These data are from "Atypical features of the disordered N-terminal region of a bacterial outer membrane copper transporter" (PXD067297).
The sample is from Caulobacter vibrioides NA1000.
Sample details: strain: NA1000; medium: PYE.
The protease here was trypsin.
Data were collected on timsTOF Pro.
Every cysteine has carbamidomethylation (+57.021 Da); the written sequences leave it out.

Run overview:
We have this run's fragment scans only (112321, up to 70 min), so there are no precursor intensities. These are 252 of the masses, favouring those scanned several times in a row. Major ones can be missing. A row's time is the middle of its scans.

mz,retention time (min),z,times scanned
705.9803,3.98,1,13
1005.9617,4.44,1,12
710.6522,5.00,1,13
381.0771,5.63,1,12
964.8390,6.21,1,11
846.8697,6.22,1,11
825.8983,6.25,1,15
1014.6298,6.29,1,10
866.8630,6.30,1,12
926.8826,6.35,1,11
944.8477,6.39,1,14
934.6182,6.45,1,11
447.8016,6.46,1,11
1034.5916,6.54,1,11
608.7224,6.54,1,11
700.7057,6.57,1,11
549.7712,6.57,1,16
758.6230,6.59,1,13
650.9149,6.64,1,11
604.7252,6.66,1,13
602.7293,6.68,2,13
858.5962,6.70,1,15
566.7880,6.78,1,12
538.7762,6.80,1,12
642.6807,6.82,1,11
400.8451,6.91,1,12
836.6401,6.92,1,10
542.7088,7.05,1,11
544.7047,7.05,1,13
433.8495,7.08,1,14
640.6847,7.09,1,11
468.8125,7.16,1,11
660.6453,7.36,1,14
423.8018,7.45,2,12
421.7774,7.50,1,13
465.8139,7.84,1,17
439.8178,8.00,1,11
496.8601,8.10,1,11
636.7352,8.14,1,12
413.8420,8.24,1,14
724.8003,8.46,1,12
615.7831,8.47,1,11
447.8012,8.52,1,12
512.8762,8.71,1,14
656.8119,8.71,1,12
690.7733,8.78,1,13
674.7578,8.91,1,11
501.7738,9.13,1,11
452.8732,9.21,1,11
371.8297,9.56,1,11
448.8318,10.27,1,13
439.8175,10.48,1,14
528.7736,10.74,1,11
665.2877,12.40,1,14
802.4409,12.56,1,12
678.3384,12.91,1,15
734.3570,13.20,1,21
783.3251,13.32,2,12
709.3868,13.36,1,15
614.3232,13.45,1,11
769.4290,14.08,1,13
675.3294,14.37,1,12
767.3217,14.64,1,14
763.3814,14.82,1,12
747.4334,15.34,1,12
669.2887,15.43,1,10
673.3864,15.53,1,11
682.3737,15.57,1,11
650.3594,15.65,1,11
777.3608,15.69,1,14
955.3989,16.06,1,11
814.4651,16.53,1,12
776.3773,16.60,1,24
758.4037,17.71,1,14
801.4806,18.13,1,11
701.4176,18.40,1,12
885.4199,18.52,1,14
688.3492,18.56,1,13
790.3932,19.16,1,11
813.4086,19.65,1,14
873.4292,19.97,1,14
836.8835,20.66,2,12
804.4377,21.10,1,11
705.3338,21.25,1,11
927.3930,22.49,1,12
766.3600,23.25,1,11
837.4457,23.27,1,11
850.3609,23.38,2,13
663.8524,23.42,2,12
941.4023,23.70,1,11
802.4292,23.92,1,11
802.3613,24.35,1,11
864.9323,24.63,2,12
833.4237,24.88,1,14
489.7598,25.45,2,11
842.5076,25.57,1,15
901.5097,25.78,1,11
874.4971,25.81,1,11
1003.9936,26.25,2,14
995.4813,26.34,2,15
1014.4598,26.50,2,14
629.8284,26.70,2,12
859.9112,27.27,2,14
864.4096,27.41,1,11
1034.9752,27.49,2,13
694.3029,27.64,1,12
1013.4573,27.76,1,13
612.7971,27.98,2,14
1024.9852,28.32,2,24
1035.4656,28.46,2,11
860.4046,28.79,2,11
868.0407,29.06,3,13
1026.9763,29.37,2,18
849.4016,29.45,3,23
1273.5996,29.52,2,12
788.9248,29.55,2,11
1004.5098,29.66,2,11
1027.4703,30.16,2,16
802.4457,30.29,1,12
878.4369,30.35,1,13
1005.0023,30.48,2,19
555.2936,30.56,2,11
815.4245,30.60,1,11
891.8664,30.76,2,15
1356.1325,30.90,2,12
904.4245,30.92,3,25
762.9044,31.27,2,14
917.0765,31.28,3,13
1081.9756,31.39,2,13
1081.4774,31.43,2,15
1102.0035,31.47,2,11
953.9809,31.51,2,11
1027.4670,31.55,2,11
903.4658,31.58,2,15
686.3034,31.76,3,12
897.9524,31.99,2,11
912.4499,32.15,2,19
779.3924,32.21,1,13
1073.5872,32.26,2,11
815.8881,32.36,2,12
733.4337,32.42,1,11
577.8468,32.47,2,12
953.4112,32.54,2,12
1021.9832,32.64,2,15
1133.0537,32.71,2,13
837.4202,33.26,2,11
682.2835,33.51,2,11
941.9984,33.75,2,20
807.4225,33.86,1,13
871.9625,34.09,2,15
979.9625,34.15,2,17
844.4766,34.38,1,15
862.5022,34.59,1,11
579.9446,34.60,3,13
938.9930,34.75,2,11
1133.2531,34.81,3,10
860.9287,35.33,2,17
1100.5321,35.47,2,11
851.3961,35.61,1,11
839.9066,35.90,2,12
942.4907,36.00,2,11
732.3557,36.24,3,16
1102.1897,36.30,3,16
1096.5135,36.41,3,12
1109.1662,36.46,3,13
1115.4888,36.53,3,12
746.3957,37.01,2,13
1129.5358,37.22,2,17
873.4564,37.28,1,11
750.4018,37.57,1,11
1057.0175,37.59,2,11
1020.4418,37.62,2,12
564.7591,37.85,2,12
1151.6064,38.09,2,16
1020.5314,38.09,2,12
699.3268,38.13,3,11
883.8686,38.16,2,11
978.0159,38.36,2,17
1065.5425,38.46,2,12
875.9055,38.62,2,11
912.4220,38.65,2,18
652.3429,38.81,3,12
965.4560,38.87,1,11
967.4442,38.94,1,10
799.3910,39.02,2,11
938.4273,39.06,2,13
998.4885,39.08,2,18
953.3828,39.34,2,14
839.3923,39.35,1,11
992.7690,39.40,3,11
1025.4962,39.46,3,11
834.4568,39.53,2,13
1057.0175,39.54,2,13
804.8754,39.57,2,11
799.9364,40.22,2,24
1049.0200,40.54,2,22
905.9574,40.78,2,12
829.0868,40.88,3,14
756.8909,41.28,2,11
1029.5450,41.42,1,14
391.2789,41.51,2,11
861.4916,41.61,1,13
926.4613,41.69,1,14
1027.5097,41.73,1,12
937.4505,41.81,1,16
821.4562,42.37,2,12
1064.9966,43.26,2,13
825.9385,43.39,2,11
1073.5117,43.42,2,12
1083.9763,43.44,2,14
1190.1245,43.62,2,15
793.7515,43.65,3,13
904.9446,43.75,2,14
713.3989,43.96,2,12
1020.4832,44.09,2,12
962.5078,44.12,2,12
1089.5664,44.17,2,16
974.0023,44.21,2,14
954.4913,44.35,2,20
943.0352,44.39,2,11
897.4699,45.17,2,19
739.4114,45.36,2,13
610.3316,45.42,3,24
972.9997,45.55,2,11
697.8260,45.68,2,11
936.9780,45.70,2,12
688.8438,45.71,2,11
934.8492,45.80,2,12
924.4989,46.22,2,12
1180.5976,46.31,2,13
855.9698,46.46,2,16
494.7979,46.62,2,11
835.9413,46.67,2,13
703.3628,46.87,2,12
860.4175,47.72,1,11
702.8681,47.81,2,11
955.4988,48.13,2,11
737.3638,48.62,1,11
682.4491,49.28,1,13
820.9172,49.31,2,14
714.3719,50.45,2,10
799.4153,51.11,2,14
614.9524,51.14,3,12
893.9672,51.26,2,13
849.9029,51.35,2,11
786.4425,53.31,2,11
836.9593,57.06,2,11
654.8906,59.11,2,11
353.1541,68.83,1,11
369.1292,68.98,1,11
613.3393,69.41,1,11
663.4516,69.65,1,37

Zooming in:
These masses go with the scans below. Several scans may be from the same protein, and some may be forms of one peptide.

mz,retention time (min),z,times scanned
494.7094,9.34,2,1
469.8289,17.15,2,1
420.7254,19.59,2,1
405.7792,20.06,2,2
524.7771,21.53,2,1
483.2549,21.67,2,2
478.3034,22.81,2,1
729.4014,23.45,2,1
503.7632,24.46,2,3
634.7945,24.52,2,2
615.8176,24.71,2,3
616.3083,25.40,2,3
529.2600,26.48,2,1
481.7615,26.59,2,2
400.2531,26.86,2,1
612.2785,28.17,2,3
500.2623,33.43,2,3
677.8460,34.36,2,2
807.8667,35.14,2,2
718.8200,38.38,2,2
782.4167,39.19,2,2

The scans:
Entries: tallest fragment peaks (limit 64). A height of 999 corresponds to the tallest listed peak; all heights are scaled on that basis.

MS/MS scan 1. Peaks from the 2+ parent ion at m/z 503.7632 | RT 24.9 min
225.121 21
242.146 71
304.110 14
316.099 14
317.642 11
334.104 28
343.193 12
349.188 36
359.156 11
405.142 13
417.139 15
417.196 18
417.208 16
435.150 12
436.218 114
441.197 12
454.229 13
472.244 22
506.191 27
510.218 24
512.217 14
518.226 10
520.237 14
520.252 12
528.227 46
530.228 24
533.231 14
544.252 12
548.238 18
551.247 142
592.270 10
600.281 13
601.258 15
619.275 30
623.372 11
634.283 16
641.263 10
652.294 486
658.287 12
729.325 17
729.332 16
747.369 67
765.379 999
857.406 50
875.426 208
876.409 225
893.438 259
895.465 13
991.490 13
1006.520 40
Fragment matches: 349.188 y3, 436.218 y4, 551.247 y5, 652.294 y6, 765.379 y7, 893.438 y8, 242.146 b2, 533.231 y5-H2O, 634.283 y6-H2O, 317.642 y6-H2O²⁺, 747.369 y7-H2O, 875.426 y8-H2O, 876.409 y8-NH3, 225.121 b2-NH3, 1006.520 p, 304.110 TDS internal, 334.104 DSM internal, 343.193 QLT internal, 405.142 DSMA internal, 417.196 LTDS internal, 435.150 TDSM internal
Candidate: IQLTDSMAK [0.99]
From: UTP--glucose-1-phosphate uridylyltransferase (CCNA_03752, A0A0H3CCD6)

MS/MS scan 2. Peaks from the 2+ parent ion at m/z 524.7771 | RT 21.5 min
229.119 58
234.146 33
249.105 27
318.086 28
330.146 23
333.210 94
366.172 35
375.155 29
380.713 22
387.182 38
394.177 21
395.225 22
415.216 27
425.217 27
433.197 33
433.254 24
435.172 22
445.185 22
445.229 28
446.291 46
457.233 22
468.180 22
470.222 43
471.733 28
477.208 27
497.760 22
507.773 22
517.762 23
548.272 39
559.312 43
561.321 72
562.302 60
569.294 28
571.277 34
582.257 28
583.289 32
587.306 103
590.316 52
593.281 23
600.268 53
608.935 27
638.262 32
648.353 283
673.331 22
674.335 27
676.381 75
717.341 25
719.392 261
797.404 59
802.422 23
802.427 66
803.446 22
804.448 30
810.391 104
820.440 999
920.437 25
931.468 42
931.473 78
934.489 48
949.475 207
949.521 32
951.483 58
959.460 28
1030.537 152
Fragment matches: 234.146 y2, 333.210 y3, 446.291 y4, 561.321 y5, 648.353 y6, 719.392 y7, 820.440 y8, 949.475 y9, 229.119 b2, 802.427 y8-H2O, 931.473 y9-H2O, 470.222 b5-H2O, 797.404 b8-H2O, 415.216 SDLV internal
Candidate: VETASDLVSK [0.99]
From: Electron transfer flavoprotein subunit beta (CCNA_00764, A0A0H3C4K0)

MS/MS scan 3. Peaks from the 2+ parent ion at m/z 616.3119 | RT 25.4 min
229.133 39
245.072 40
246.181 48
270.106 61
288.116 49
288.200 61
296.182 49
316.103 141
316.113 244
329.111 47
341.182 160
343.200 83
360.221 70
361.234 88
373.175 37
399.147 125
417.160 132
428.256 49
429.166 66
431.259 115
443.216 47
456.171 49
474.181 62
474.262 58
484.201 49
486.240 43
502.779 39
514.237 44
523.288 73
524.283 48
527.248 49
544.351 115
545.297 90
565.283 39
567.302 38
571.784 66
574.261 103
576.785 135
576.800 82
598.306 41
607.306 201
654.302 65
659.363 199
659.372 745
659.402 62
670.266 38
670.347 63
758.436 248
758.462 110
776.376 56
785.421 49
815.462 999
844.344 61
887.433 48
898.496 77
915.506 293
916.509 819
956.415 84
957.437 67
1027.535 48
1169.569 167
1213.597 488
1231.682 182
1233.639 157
Fragment matches: 246.181 y2, 360.221 y3, 431.259 y4, 544.351 y5, 659.372 y6, 758.436 y7, 815.462 y8, 916.509 y9, 316.113 b3, 417.160 b4, 474.181 b5, 343.200 y3-NH3, 898.496 y9-H2O, 1027.535 y10-H2O, 571.784 y11-H2O²⁺, 399.147 b4-H2O, 456.171 b5-H2O, 670.266 b7-H2O, 288.116 a3, 607.306 p-H2O²⁺
Candidate: ADQ(deam)TGVDLANVK [0.90]
From: Electron transfer flavoprotein subunit beta (CCNA_00764, A0A0H3C4K0)

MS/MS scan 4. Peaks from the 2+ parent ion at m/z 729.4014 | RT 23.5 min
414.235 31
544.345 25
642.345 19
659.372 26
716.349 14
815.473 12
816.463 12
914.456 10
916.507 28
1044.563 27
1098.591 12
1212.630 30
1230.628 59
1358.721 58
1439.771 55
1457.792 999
Relative to scan 3, this peptide measures about 226.18 Da heavier. Recurring here: scan 3's y5, y6, y8 and y9.
Fragment matches: 544.345 y5, 659.372 y6, 815.473 y8, 916.507 y9, 1044.563 y10, 1230.628 y12, 1358.721 y13, 414.235 b4, 914.456 b9, 1098.591 b11, 1212.630 b12, 642.345 y6-NH3, 1457.792 p
Candidate: VKADQTGVDLANVK [0.99]
From: Electron transfer flavoprotein subunit beta (CCNA_00764, A0A0H3C4K0)

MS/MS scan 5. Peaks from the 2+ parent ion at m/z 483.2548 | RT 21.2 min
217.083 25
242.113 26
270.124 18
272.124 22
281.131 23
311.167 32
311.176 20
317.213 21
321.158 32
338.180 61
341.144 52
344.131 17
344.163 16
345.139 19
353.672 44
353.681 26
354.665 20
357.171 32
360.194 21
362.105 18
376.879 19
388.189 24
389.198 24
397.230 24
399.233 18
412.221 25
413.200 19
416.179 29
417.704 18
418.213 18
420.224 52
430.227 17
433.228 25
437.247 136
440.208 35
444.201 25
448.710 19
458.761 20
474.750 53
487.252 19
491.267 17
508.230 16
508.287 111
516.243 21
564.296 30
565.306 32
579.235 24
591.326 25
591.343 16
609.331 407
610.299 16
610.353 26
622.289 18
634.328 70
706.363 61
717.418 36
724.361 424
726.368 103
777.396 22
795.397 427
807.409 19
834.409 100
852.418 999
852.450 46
Fragment matches: 338.180 y2, 437.247 y3, 508.287 y4, 609.331 y5, 724.361 y6, 795.397 y7, 852.418 y8, 357.171 b4, 321.158 y2-NH3, 420.224 y3-NH3, 591.326 y5-H2O, 353.681 y6-H2O²⁺, 389.198 y7-H2O²⁺, 834.409 y8-H2O, 417.704 y8-H2O²⁺, 440.208 b5-H2O, 217.083 DT internal, 345.139 GADT internal
Candidate: LGADTAVYR [0.99]
From: Anthranilate synthase component II/para-aminobenzoate synthase glutamine amidotransferase component II (CCNA_01974, A0A0H3C7W3)

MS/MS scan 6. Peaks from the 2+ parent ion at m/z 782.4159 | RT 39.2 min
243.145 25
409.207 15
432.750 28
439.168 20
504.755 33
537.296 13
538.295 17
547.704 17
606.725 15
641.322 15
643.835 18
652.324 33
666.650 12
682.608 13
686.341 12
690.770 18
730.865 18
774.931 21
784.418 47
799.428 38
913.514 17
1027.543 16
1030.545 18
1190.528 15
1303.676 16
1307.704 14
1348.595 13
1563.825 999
Fragment matches: 537.296 y4, 652.324 y5, 686.341 b6, 799.428 b7, 1027.543 b9, 1303.676 b11, 243.145 y2-H2O, 643.835 b11-NH3²⁺, 1563.825 p
Candidate: RACLGQLIDLYNK [0.90]
From: UTP--glucose-1-phosphate uridylyltransferase (CCNA_03752, A0A0H3CCD6)

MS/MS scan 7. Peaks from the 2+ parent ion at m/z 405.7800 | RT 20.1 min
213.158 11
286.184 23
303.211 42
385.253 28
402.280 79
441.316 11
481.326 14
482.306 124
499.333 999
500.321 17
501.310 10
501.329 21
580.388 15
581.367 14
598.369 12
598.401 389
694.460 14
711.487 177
Fragment matches: 303.211 y2, 402.280 y3, 499.333 y4, 598.401 y5, 711.487 y6, 213.158 b2, 286.184 y2-NH3, 385.253 y3-NH3, 482.306 y4-NH3, 581.367 y5-NH3, 694.460 y6-NH3
Candidate: VLVPVKR [0.99]
From: Electron transfer flavoprotein subunit beta (CCNA_00764, A0A0H3C4K0)

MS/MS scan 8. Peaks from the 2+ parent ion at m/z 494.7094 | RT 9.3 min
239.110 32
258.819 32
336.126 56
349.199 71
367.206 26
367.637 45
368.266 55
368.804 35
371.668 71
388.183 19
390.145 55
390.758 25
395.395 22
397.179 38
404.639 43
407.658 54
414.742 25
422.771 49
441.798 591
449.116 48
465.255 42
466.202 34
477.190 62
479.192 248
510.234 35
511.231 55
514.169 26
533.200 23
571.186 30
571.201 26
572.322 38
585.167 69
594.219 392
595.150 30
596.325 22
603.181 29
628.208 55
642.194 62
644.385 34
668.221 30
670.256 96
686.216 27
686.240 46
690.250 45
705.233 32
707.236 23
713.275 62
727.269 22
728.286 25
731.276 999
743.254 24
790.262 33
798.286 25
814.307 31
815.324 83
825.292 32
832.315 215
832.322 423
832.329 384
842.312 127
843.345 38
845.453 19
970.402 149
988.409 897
Fragment matches: 479.192 y4, 594.219 y5, 731.276 y6, 832.322 y7, 466.202 y8²⁺, 510.234 b5, 670.256 b6, 727.269 b7, 842.312 b8, 713.275 y6-H2O, 814.307 y7-H2O, 407.658 y7-H2O²⁺, 988.409 p, 514.169 THDC internal
Candidate: GVTHDCGDK [0.99]
From: UTP--glucose-1-phosphate uridylyltransferase (CCNA_03752, A0A0H3CCD6)

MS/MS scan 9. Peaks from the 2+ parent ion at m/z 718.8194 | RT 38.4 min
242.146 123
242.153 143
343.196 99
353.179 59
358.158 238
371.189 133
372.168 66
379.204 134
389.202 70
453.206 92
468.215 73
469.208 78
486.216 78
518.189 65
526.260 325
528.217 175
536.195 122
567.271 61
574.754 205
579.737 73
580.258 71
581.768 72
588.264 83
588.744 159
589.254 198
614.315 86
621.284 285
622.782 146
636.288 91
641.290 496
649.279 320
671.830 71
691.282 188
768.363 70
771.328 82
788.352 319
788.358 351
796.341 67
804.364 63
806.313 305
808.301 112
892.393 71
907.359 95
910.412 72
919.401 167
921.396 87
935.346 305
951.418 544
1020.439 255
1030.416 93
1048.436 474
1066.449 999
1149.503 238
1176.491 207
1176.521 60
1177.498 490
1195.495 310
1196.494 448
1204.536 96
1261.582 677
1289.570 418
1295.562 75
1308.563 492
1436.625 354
Fragment matches: 389.202 y3, 526.260 y4, 641.290 y5, 788.358 y6, 951.418 y7, 1066.449 y8, 1195.495 y9, 1308.563 y10, 242.153 b3, 371.189 b4, 486.216 b5, 649.279 b6, 796.341 b7, 1048.436 b9, 1176.491 b10, 588.744 b10²⁺, 1289.570 b11, 771.328 y6-NH3, 1177.498 y9-H2O, 589.254 y9-H2O²⁺, 353.179 b4-H2O, 468.215 b5-H2O, 1030.416 b9-H2O, 579.737 b10-H2O²⁺, 636.288 b11-H2O²⁺, 343.196 a4, 621.284 a6, 1020.439 a9, 1261.582 a11, 1436.625 p, 358.158 IED internal, 528.217 FDHQ internal, 1196.494 y9 13C
Candidate: GAIEDYFDHQIE [0.99]
From: UTP--glucose-1-phosphate uridylyltransferase (CCNA_03752, A0A0H3CCD6)

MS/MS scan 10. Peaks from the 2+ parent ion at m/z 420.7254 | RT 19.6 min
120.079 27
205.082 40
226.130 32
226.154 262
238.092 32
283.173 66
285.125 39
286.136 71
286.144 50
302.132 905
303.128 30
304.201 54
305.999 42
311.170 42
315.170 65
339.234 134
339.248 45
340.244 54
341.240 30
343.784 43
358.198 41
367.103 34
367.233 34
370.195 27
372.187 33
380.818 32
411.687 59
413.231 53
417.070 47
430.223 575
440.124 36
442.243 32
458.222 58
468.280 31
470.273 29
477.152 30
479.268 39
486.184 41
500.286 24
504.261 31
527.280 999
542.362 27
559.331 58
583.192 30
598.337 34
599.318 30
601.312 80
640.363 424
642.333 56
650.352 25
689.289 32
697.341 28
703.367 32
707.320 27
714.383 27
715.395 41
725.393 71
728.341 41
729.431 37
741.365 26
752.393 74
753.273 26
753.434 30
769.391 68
Fragment matches: 205.082 y2, 302.132 y3, 430.223 y4, 527.280 y5, 640.363 y6, 752.393 y7-NH3, 226.154 PK internal, 283.173 KPG internal, 468.280 ELPK internal
Candidate: AELPKPGE [0.95]
From: UTP--glucose-1-phosphate uridylyltransferase (CCNA_03752, A0A0H3CCD6)

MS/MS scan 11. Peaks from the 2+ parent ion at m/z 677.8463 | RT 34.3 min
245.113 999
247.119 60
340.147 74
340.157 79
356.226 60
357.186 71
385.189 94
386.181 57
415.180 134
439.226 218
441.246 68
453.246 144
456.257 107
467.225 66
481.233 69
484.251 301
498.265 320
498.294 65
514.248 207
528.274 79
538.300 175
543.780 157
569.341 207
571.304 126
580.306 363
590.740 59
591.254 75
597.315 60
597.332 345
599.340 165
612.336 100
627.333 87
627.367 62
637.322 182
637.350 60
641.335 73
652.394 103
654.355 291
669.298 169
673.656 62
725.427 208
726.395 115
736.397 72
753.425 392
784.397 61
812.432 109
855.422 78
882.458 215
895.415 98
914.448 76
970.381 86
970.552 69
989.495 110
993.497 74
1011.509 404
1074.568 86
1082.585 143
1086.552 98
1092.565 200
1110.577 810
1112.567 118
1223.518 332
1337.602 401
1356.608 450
Fragment matches: 245.113 y2, 484.251 b6, 597.332 b7, 654.355 b8, 753.425 b9, 882.458 b10, 1011.509 b11, 1110.577 b12, 467.225 b6-NH3, 580.306 b7-NH3, 736.397 b9-NH3, 993.497 b11-H2O, 1092.565 b12-H2O, 456.257 a6, 569.341 a7, 725.427 a9, 1082.585 a12, 415.180 GVEE internal
Candidate: VGGGNVIGVEEVPE [0.99]
From: UTP--glucose-1-phosphate uridylyltransferase (CCNA_03752, A0A0H3CCD6)

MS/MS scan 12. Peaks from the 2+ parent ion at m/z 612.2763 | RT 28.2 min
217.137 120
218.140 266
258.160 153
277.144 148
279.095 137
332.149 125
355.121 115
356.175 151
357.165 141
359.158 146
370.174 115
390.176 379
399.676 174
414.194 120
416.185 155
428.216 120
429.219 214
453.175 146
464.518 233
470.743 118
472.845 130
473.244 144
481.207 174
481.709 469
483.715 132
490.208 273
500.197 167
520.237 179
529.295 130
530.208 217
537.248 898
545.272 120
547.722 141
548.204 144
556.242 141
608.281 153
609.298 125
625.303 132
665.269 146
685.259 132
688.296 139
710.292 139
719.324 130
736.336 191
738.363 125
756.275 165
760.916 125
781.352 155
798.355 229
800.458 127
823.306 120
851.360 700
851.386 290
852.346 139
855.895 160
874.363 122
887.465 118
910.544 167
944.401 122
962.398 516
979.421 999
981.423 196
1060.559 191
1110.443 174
Fragment matches: 390.176 y3, 537.248 y4, 608.281 y5, 736.336 y6, 851.360 y7, 979.421 y8, 490.208 y8²⁺, 1110.443 y9, 719.324 y6-NH3, 962.398 y8-NH3, 481.207 y8-H2O²⁺, 481.709 y8-NH3²⁺, 217.137 a2
Candidate: LMQDQAFHAY [0.99]
From: UTP--glucose-1-phosphate uridylyltransferase (CCNA_03752, A0A0H3CCD6)

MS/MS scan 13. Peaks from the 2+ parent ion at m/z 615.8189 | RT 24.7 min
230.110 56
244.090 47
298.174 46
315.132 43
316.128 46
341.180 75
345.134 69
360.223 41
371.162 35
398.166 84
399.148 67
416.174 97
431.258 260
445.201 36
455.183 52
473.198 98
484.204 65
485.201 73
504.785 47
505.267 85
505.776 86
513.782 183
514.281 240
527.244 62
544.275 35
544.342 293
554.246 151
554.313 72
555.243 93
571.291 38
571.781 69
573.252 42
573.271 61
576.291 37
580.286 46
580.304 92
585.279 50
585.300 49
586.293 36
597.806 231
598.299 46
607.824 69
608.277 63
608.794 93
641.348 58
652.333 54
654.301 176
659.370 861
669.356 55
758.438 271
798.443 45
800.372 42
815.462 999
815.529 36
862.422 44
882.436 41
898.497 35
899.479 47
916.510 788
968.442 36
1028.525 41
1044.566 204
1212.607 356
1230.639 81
Against scan 3, this peptide measures about 0.99 Da lighter. Recurring here: scan 3's y3, y4, y5, y6, y7, y8 and y9. Moved by the same mass: that scan's b3 to 315.132, b4 to 416.174, b5 to 473.198.
Fragment matches: 360.223 y3, 431.258 y4, 544.342 y5, 659.370 y6, 758.438 y7, 815.462 y8, 916.510 y9, 1044.566 y10, 580.304 y11²⁺, 315.132 b3, 416.174 b4, 473.198 b5, 800.372 b8, 798.443 y8-NH3, 898.497 y9-H2O, 899.479 y9-NH3, 513.782 y10-H2O²⁺, 514.281 y10-NH3²⁺, 571.291 y11-H2O²⁺, 571.781 y11-NH3²⁺, 398.166 b4-H2O, 399.148 b4-NH3, 455.183 b5-H2O, 555.243 b6-NH3, 968.442 b10-NH3, 445.201 a5, 244.090 DQ internal
Candidate: ADQTGVDLANVK [0.99]
From: Electron transfer flavoprotein subunit beta (CCNA_00764, A0A0H3C4K0)

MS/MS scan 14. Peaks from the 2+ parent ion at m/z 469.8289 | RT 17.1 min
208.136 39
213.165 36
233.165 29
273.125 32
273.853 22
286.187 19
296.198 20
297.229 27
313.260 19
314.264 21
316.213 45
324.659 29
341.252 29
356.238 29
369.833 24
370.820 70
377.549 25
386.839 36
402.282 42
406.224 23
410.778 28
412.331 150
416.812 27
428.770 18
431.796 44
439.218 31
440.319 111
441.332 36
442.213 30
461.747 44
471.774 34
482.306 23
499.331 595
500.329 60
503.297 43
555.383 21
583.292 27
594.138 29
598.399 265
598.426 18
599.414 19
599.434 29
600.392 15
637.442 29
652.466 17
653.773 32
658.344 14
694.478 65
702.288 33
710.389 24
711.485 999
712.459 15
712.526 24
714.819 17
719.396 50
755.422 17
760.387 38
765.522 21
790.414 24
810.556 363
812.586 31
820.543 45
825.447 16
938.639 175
Relative to scan 7, the neutral mass is about 128.10 Da heavier. Shared peaks include that scan's y3, y4, y5 and y6. Moved by the same mass: scan 7's b2 to 341.252 (b3 here).
Fragment matches: 402.282 y3, 499.331 y4, 598.399 y5, 711.485 y6, 356.238 y6²⁺, 810.556 y7, 341.252 b3, 440.319 b4, 286.187 y2-NH3, 482.306 y4-NH3, 313.260 a3, 938.639 p
Candidate: KVLVPVKR [0.99]
From: Electron transfer flavoprotein subunit beta (CCNA_00764, A0A0H3C4K0)

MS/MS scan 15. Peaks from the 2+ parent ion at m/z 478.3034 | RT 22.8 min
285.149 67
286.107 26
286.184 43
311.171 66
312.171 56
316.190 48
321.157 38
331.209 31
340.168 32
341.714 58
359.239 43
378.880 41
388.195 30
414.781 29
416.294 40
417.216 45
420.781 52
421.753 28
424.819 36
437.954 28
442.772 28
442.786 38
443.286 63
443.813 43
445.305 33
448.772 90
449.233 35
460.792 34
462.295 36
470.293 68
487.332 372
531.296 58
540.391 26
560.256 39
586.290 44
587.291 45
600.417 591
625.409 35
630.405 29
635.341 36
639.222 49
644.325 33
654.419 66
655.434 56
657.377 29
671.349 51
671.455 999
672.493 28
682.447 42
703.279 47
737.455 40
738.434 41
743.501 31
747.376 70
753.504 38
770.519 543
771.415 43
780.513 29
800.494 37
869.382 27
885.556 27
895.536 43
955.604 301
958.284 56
Fragment matches: 416.294 y3, 487.332 y4, 600.417 y5, 671.455 y6, 770.519 y7, 442.786 y8²⁺, 286.184 y2-NH3, 654.419 y6-NH3, 753.504 y7-NH3, 955.604 p
Candidate: ANVALALKR [0.99]
From: UTP--glucose-1-phosphate uridylyltransferase (CCNA_03752, A0A0H3CCD6)

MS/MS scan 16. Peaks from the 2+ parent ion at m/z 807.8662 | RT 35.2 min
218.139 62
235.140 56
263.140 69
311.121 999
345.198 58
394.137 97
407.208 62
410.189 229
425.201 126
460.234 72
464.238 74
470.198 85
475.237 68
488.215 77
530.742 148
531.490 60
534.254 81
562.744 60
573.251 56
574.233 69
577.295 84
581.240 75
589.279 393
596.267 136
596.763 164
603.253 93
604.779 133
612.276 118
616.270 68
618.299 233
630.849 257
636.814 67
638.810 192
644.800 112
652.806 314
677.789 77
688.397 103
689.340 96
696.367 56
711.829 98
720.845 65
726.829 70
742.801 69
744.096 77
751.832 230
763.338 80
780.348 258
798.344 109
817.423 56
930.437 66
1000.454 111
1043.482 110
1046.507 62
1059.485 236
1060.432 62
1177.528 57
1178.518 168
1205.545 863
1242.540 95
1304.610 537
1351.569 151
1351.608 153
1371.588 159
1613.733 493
Fragment matches: 311.121 y2, 410.189 y3, 573.251 y4, 1242.540 y10, 488.215 b4, 616.270 b5, 1205.545 b10, 1304.610 b11, 652.806 b11²⁺, 763.338 y6-H2O, 742.801 y12-NH3²⁺, 470.198 b4-H2O, 345.198 a3
Candidate: LMQDQAFHAYVYE [0.99]
From: UTP--glucose-1-phosphate uridylyltransferase (CCNA_03752, A0A0H3CCD6)

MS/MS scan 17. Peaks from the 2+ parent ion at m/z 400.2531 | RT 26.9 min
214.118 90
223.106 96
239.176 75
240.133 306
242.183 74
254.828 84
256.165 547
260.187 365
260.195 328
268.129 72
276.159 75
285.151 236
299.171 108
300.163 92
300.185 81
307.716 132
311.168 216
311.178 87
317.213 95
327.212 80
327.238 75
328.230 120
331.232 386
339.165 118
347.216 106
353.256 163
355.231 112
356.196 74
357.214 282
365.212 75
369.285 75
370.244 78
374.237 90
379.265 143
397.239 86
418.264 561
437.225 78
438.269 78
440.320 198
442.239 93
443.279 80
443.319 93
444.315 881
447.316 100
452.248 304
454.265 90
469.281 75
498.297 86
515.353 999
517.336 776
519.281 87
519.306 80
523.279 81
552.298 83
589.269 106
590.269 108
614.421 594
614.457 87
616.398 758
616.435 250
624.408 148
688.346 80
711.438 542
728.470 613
Against scan 15, the neutral mass is about 156.10 Da lighter. Shifted by that mass: scan 15's y3 to 260.195 (y2 here), y4 to 331.232 (y3 here), y5 to 444.315 (y4 here), y6 to 515.353 (y5 here), y7 to 614.421 (y6 here).
Fragment matches: 260.195 y2, 331.232 y3, 444.315 y4, 515.353 y5, 614.421 y6, 307.716 y6²⁺, 728.470 y7, 285.151 b3, 356.196 b4, 469.281 b5, 711.438 y7-NH3, 268.129 b3-NH3, 339.165 b4-NH3, 452.248 b5-NH3, 523.279 b6-NH3, 214.118 NV internal, 256.165 ALA internal, 355.231 VALA internal
Candidate: ANVALALK [0.99]
From: UTP--glucose-1-phosphate uridylyltransferase (CCNA_03752, A0A0H3CCD6)

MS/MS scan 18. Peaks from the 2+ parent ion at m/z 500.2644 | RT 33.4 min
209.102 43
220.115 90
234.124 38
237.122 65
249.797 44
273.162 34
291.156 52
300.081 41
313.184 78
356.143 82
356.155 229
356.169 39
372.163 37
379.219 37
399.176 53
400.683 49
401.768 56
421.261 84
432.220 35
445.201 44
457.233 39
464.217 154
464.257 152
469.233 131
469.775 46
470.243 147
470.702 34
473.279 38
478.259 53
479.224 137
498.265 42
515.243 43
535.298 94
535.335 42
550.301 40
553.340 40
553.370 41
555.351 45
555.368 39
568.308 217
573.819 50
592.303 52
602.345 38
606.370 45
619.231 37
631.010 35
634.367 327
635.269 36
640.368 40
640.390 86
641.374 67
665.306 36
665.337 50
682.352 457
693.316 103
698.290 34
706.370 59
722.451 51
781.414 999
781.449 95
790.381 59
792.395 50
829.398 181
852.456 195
Fragment matches: 356.155 y3, 469.233 y4, 568.308 y5, 682.352 y6, 781.414 y7, 432.220 b4, 781.449 b7, 852.456 b8, 550.301 y5-H2O, 665.337 y6-NH3, 209.102 HA internal, 313.184 VNV internal, 464.257 NVLH internal
Candidate: FAVNVLHAE [0.99]
From: FMN reductase (CCNA_02358, A0A0H3CAG3)

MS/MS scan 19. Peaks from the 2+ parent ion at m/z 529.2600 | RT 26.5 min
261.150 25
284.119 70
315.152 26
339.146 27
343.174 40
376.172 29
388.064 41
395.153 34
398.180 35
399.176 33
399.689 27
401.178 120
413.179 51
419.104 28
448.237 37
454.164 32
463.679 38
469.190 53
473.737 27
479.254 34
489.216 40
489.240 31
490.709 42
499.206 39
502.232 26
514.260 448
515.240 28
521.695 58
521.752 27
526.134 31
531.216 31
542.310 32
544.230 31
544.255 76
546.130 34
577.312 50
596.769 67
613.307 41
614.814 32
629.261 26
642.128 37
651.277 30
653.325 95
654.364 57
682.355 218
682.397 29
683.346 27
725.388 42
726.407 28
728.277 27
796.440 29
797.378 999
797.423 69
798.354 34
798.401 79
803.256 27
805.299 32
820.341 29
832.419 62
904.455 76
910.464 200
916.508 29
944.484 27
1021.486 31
Fragment matches: 376.172 y3, 544.255 y5, 401.178 b3, 514.260 b4, 682.355 b6, 797.378 b7, 910.464 b8
Candidate: REDLPADLE [0.95]
From: Anthranilate synthase component II/para-aminobenzoate synthase glutamine amidotransferase component II (CCNA_01974, A0A0H3C7W3)

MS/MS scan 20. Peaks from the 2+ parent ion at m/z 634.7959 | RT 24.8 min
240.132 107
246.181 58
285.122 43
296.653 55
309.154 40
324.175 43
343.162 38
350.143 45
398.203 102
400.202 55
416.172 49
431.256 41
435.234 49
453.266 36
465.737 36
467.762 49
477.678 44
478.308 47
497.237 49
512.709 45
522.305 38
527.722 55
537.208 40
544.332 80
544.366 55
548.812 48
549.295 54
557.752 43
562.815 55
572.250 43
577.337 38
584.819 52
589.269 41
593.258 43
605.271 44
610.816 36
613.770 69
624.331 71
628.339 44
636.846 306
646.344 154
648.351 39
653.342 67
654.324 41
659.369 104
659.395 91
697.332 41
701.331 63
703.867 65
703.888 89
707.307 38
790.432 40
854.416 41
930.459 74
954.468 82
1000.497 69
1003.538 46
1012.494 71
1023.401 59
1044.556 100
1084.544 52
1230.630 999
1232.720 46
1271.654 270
Fragment matches: 246.181 y2, 431.256 y4, 544.332 y5, 697.332 y6, 954.468 y9, 416.172 b4, 1023.401 b10
Candidate: ADQTGVDLANVK + a potassium ion in place of a proton (+37.956 Da) (site open) [0.40]
From: Electron transfer flavoprotein subunit beta (CCNA_00764, A0A0H3C4K0), if the peptide is right

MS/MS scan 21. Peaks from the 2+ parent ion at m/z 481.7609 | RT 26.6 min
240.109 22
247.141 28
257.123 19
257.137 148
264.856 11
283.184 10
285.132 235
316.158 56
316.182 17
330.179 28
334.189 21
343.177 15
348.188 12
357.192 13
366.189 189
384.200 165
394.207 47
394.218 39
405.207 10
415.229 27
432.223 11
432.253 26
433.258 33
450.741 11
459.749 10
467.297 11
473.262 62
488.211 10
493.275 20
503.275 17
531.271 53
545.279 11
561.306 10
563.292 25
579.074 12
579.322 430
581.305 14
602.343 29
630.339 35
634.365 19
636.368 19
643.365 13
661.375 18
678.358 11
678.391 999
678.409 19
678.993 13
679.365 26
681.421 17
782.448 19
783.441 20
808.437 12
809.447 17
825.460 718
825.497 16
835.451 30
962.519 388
Fragment matches: 432.253 y4, 579.322 y5, 678.391 y6, 825.460 y7, 285.132 b2, 384.200 b3, 531.271 b4, 630.339 b5, 316.158 y3-NH3, 415.229 y4-NH3, 561.306 y5-H2O, 661.375 y6-NH3, 808.437 y7-NH3, 366.189 b3-H2O, 357.192 b6-H2O²⁺, 257.137 a2, 503.275 a4, 602.343 a5, 962.519 p, 247.141 FV internal, 330.179 FVT-H2O internal, 348.188 FVT internal
Candidate: HFVFVTGR [0.99]
From: UTP--glucose-1-phosphate uridylyltransferase (CCNA_03752, A0A0H3CCD6)

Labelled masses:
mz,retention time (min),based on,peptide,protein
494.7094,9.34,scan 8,GVTHDCGDK,UTP--glucose-1-phosphate uridylyltransferase (A0A0H3CCD6)
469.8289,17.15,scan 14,KVLVPVKR,Electron transfer flavoprotein subunit beta (A0A0H3C4K0)
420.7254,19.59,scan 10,AELPKPGE,UTP--glucose-1-phosphate uridylyltransferase (A0A0H3CCD6)
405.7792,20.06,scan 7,VLVPVKR,Electron transfer flavoprotein subunit beta (A0A0H3C4K0)
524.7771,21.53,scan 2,VETASDLVSK,Electron transfer flavoprotein subunit beta (A0A0H3C4K0)
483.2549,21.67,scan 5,LGADTAVYR,Anthranilate synthase component II/para-aminobenzoate synthase glutamine amidotransferase component II (A0A0H3C7W3)
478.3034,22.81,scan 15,ANVALALKR,UTP--glucose-1-phosphate uridylyltransferase (A0A0H3CCD6)
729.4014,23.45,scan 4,VKADQTGVDLANVK,Electron transfer flavoprotein subunit beta (A0A0H3C4K0)
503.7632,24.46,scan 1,IQLTDSMAK,UTP--glucose-1-phosphate uridylyltransferase (A0A0H3CCD6)
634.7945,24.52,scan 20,ADQTGVDLANVK with a potassium ion in place of a proton (+37.956 Da) (unlocalised) (only a guess),"Electron transfer flavoprotein subunit beta (A0A0H3C4K0), if the peptide is right"
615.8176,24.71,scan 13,ADQTGVDLANVK,Electron transfer flavoprotein subunit beta (A0A0H3C4K0)
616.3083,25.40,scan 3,ADQ(deam)TGVDLANVK,Electron transfer flavoprotein subunit beta (A0A0H3C4K0)
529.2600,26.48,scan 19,REDLPADLE,Anthranilate synthase component II/para-aminobenzoate synthase glutamine amidotransferase component II (A0A0H3C7W3)
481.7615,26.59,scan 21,HFVFVTGR,UTP--glucose-1-phosphate uridylyltransferase (A0A0H3CCD6)
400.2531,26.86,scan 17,ANVALALK,UTP--glucose-1-phosphate uridylyltransferase (A0A0H3CCD6)
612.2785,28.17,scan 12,LMQDQAFHAY,UTP--glucose-1-phosphate uridylyltransferase (A0A0H3CCD6)
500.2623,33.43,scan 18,FAVNVLHAE,FMN reductase (A0A0H3CAG3)
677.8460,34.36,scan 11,VGGGNVIGVEEVPE,UTP--glucose-1-phosphate uridylyltransferase (A0A0H3CCD6)
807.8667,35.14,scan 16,LMQDQAFHAYVYE,UTP--glucose-1-phosphate uridylyltransferase (A0A0H3CCD6)
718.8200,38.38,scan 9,GAIEDYFDHQIE,UTP--glucose-1-phosphate uridylyltransferase (A0A0H3CCD6)
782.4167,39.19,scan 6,RACLGQLIDLYNK,UTP--glucose-1-phosphate uridylyltransferase (A0A0H3CCD6)

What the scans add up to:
- Scans 1, 6, 8, 9, 10, 11, 12, 15, 16, 17 and 21: 11 peptides of UTP--glucose-1-phosphate uridylyltransferase (CCNA_03752, A0A0H3CCD6). These scans cover residues 59-66, 69-80, 99-106, 147-173, 237-267 and 273-281 of its 298 residues.
- Scans 2, 3, 4, 7, 13 and 14: 5 peptides of Electron transfer flavoprotein subunit beta (CCNA_00764, A0A0H3C4K0). These scans cover residues 2-9, 19-32 and 232-241 of its 248 residues. Scan 20 may belong here too.
- Scans 5 and 19: 2 peptides of Anthranilate synthase component II/para-aminobenzoate synthase glutamine amidotransferase component II (CCNA_01974, A0A0H3C7W3). These scans cover residues 22-30 and 134-142 of its 198 residues.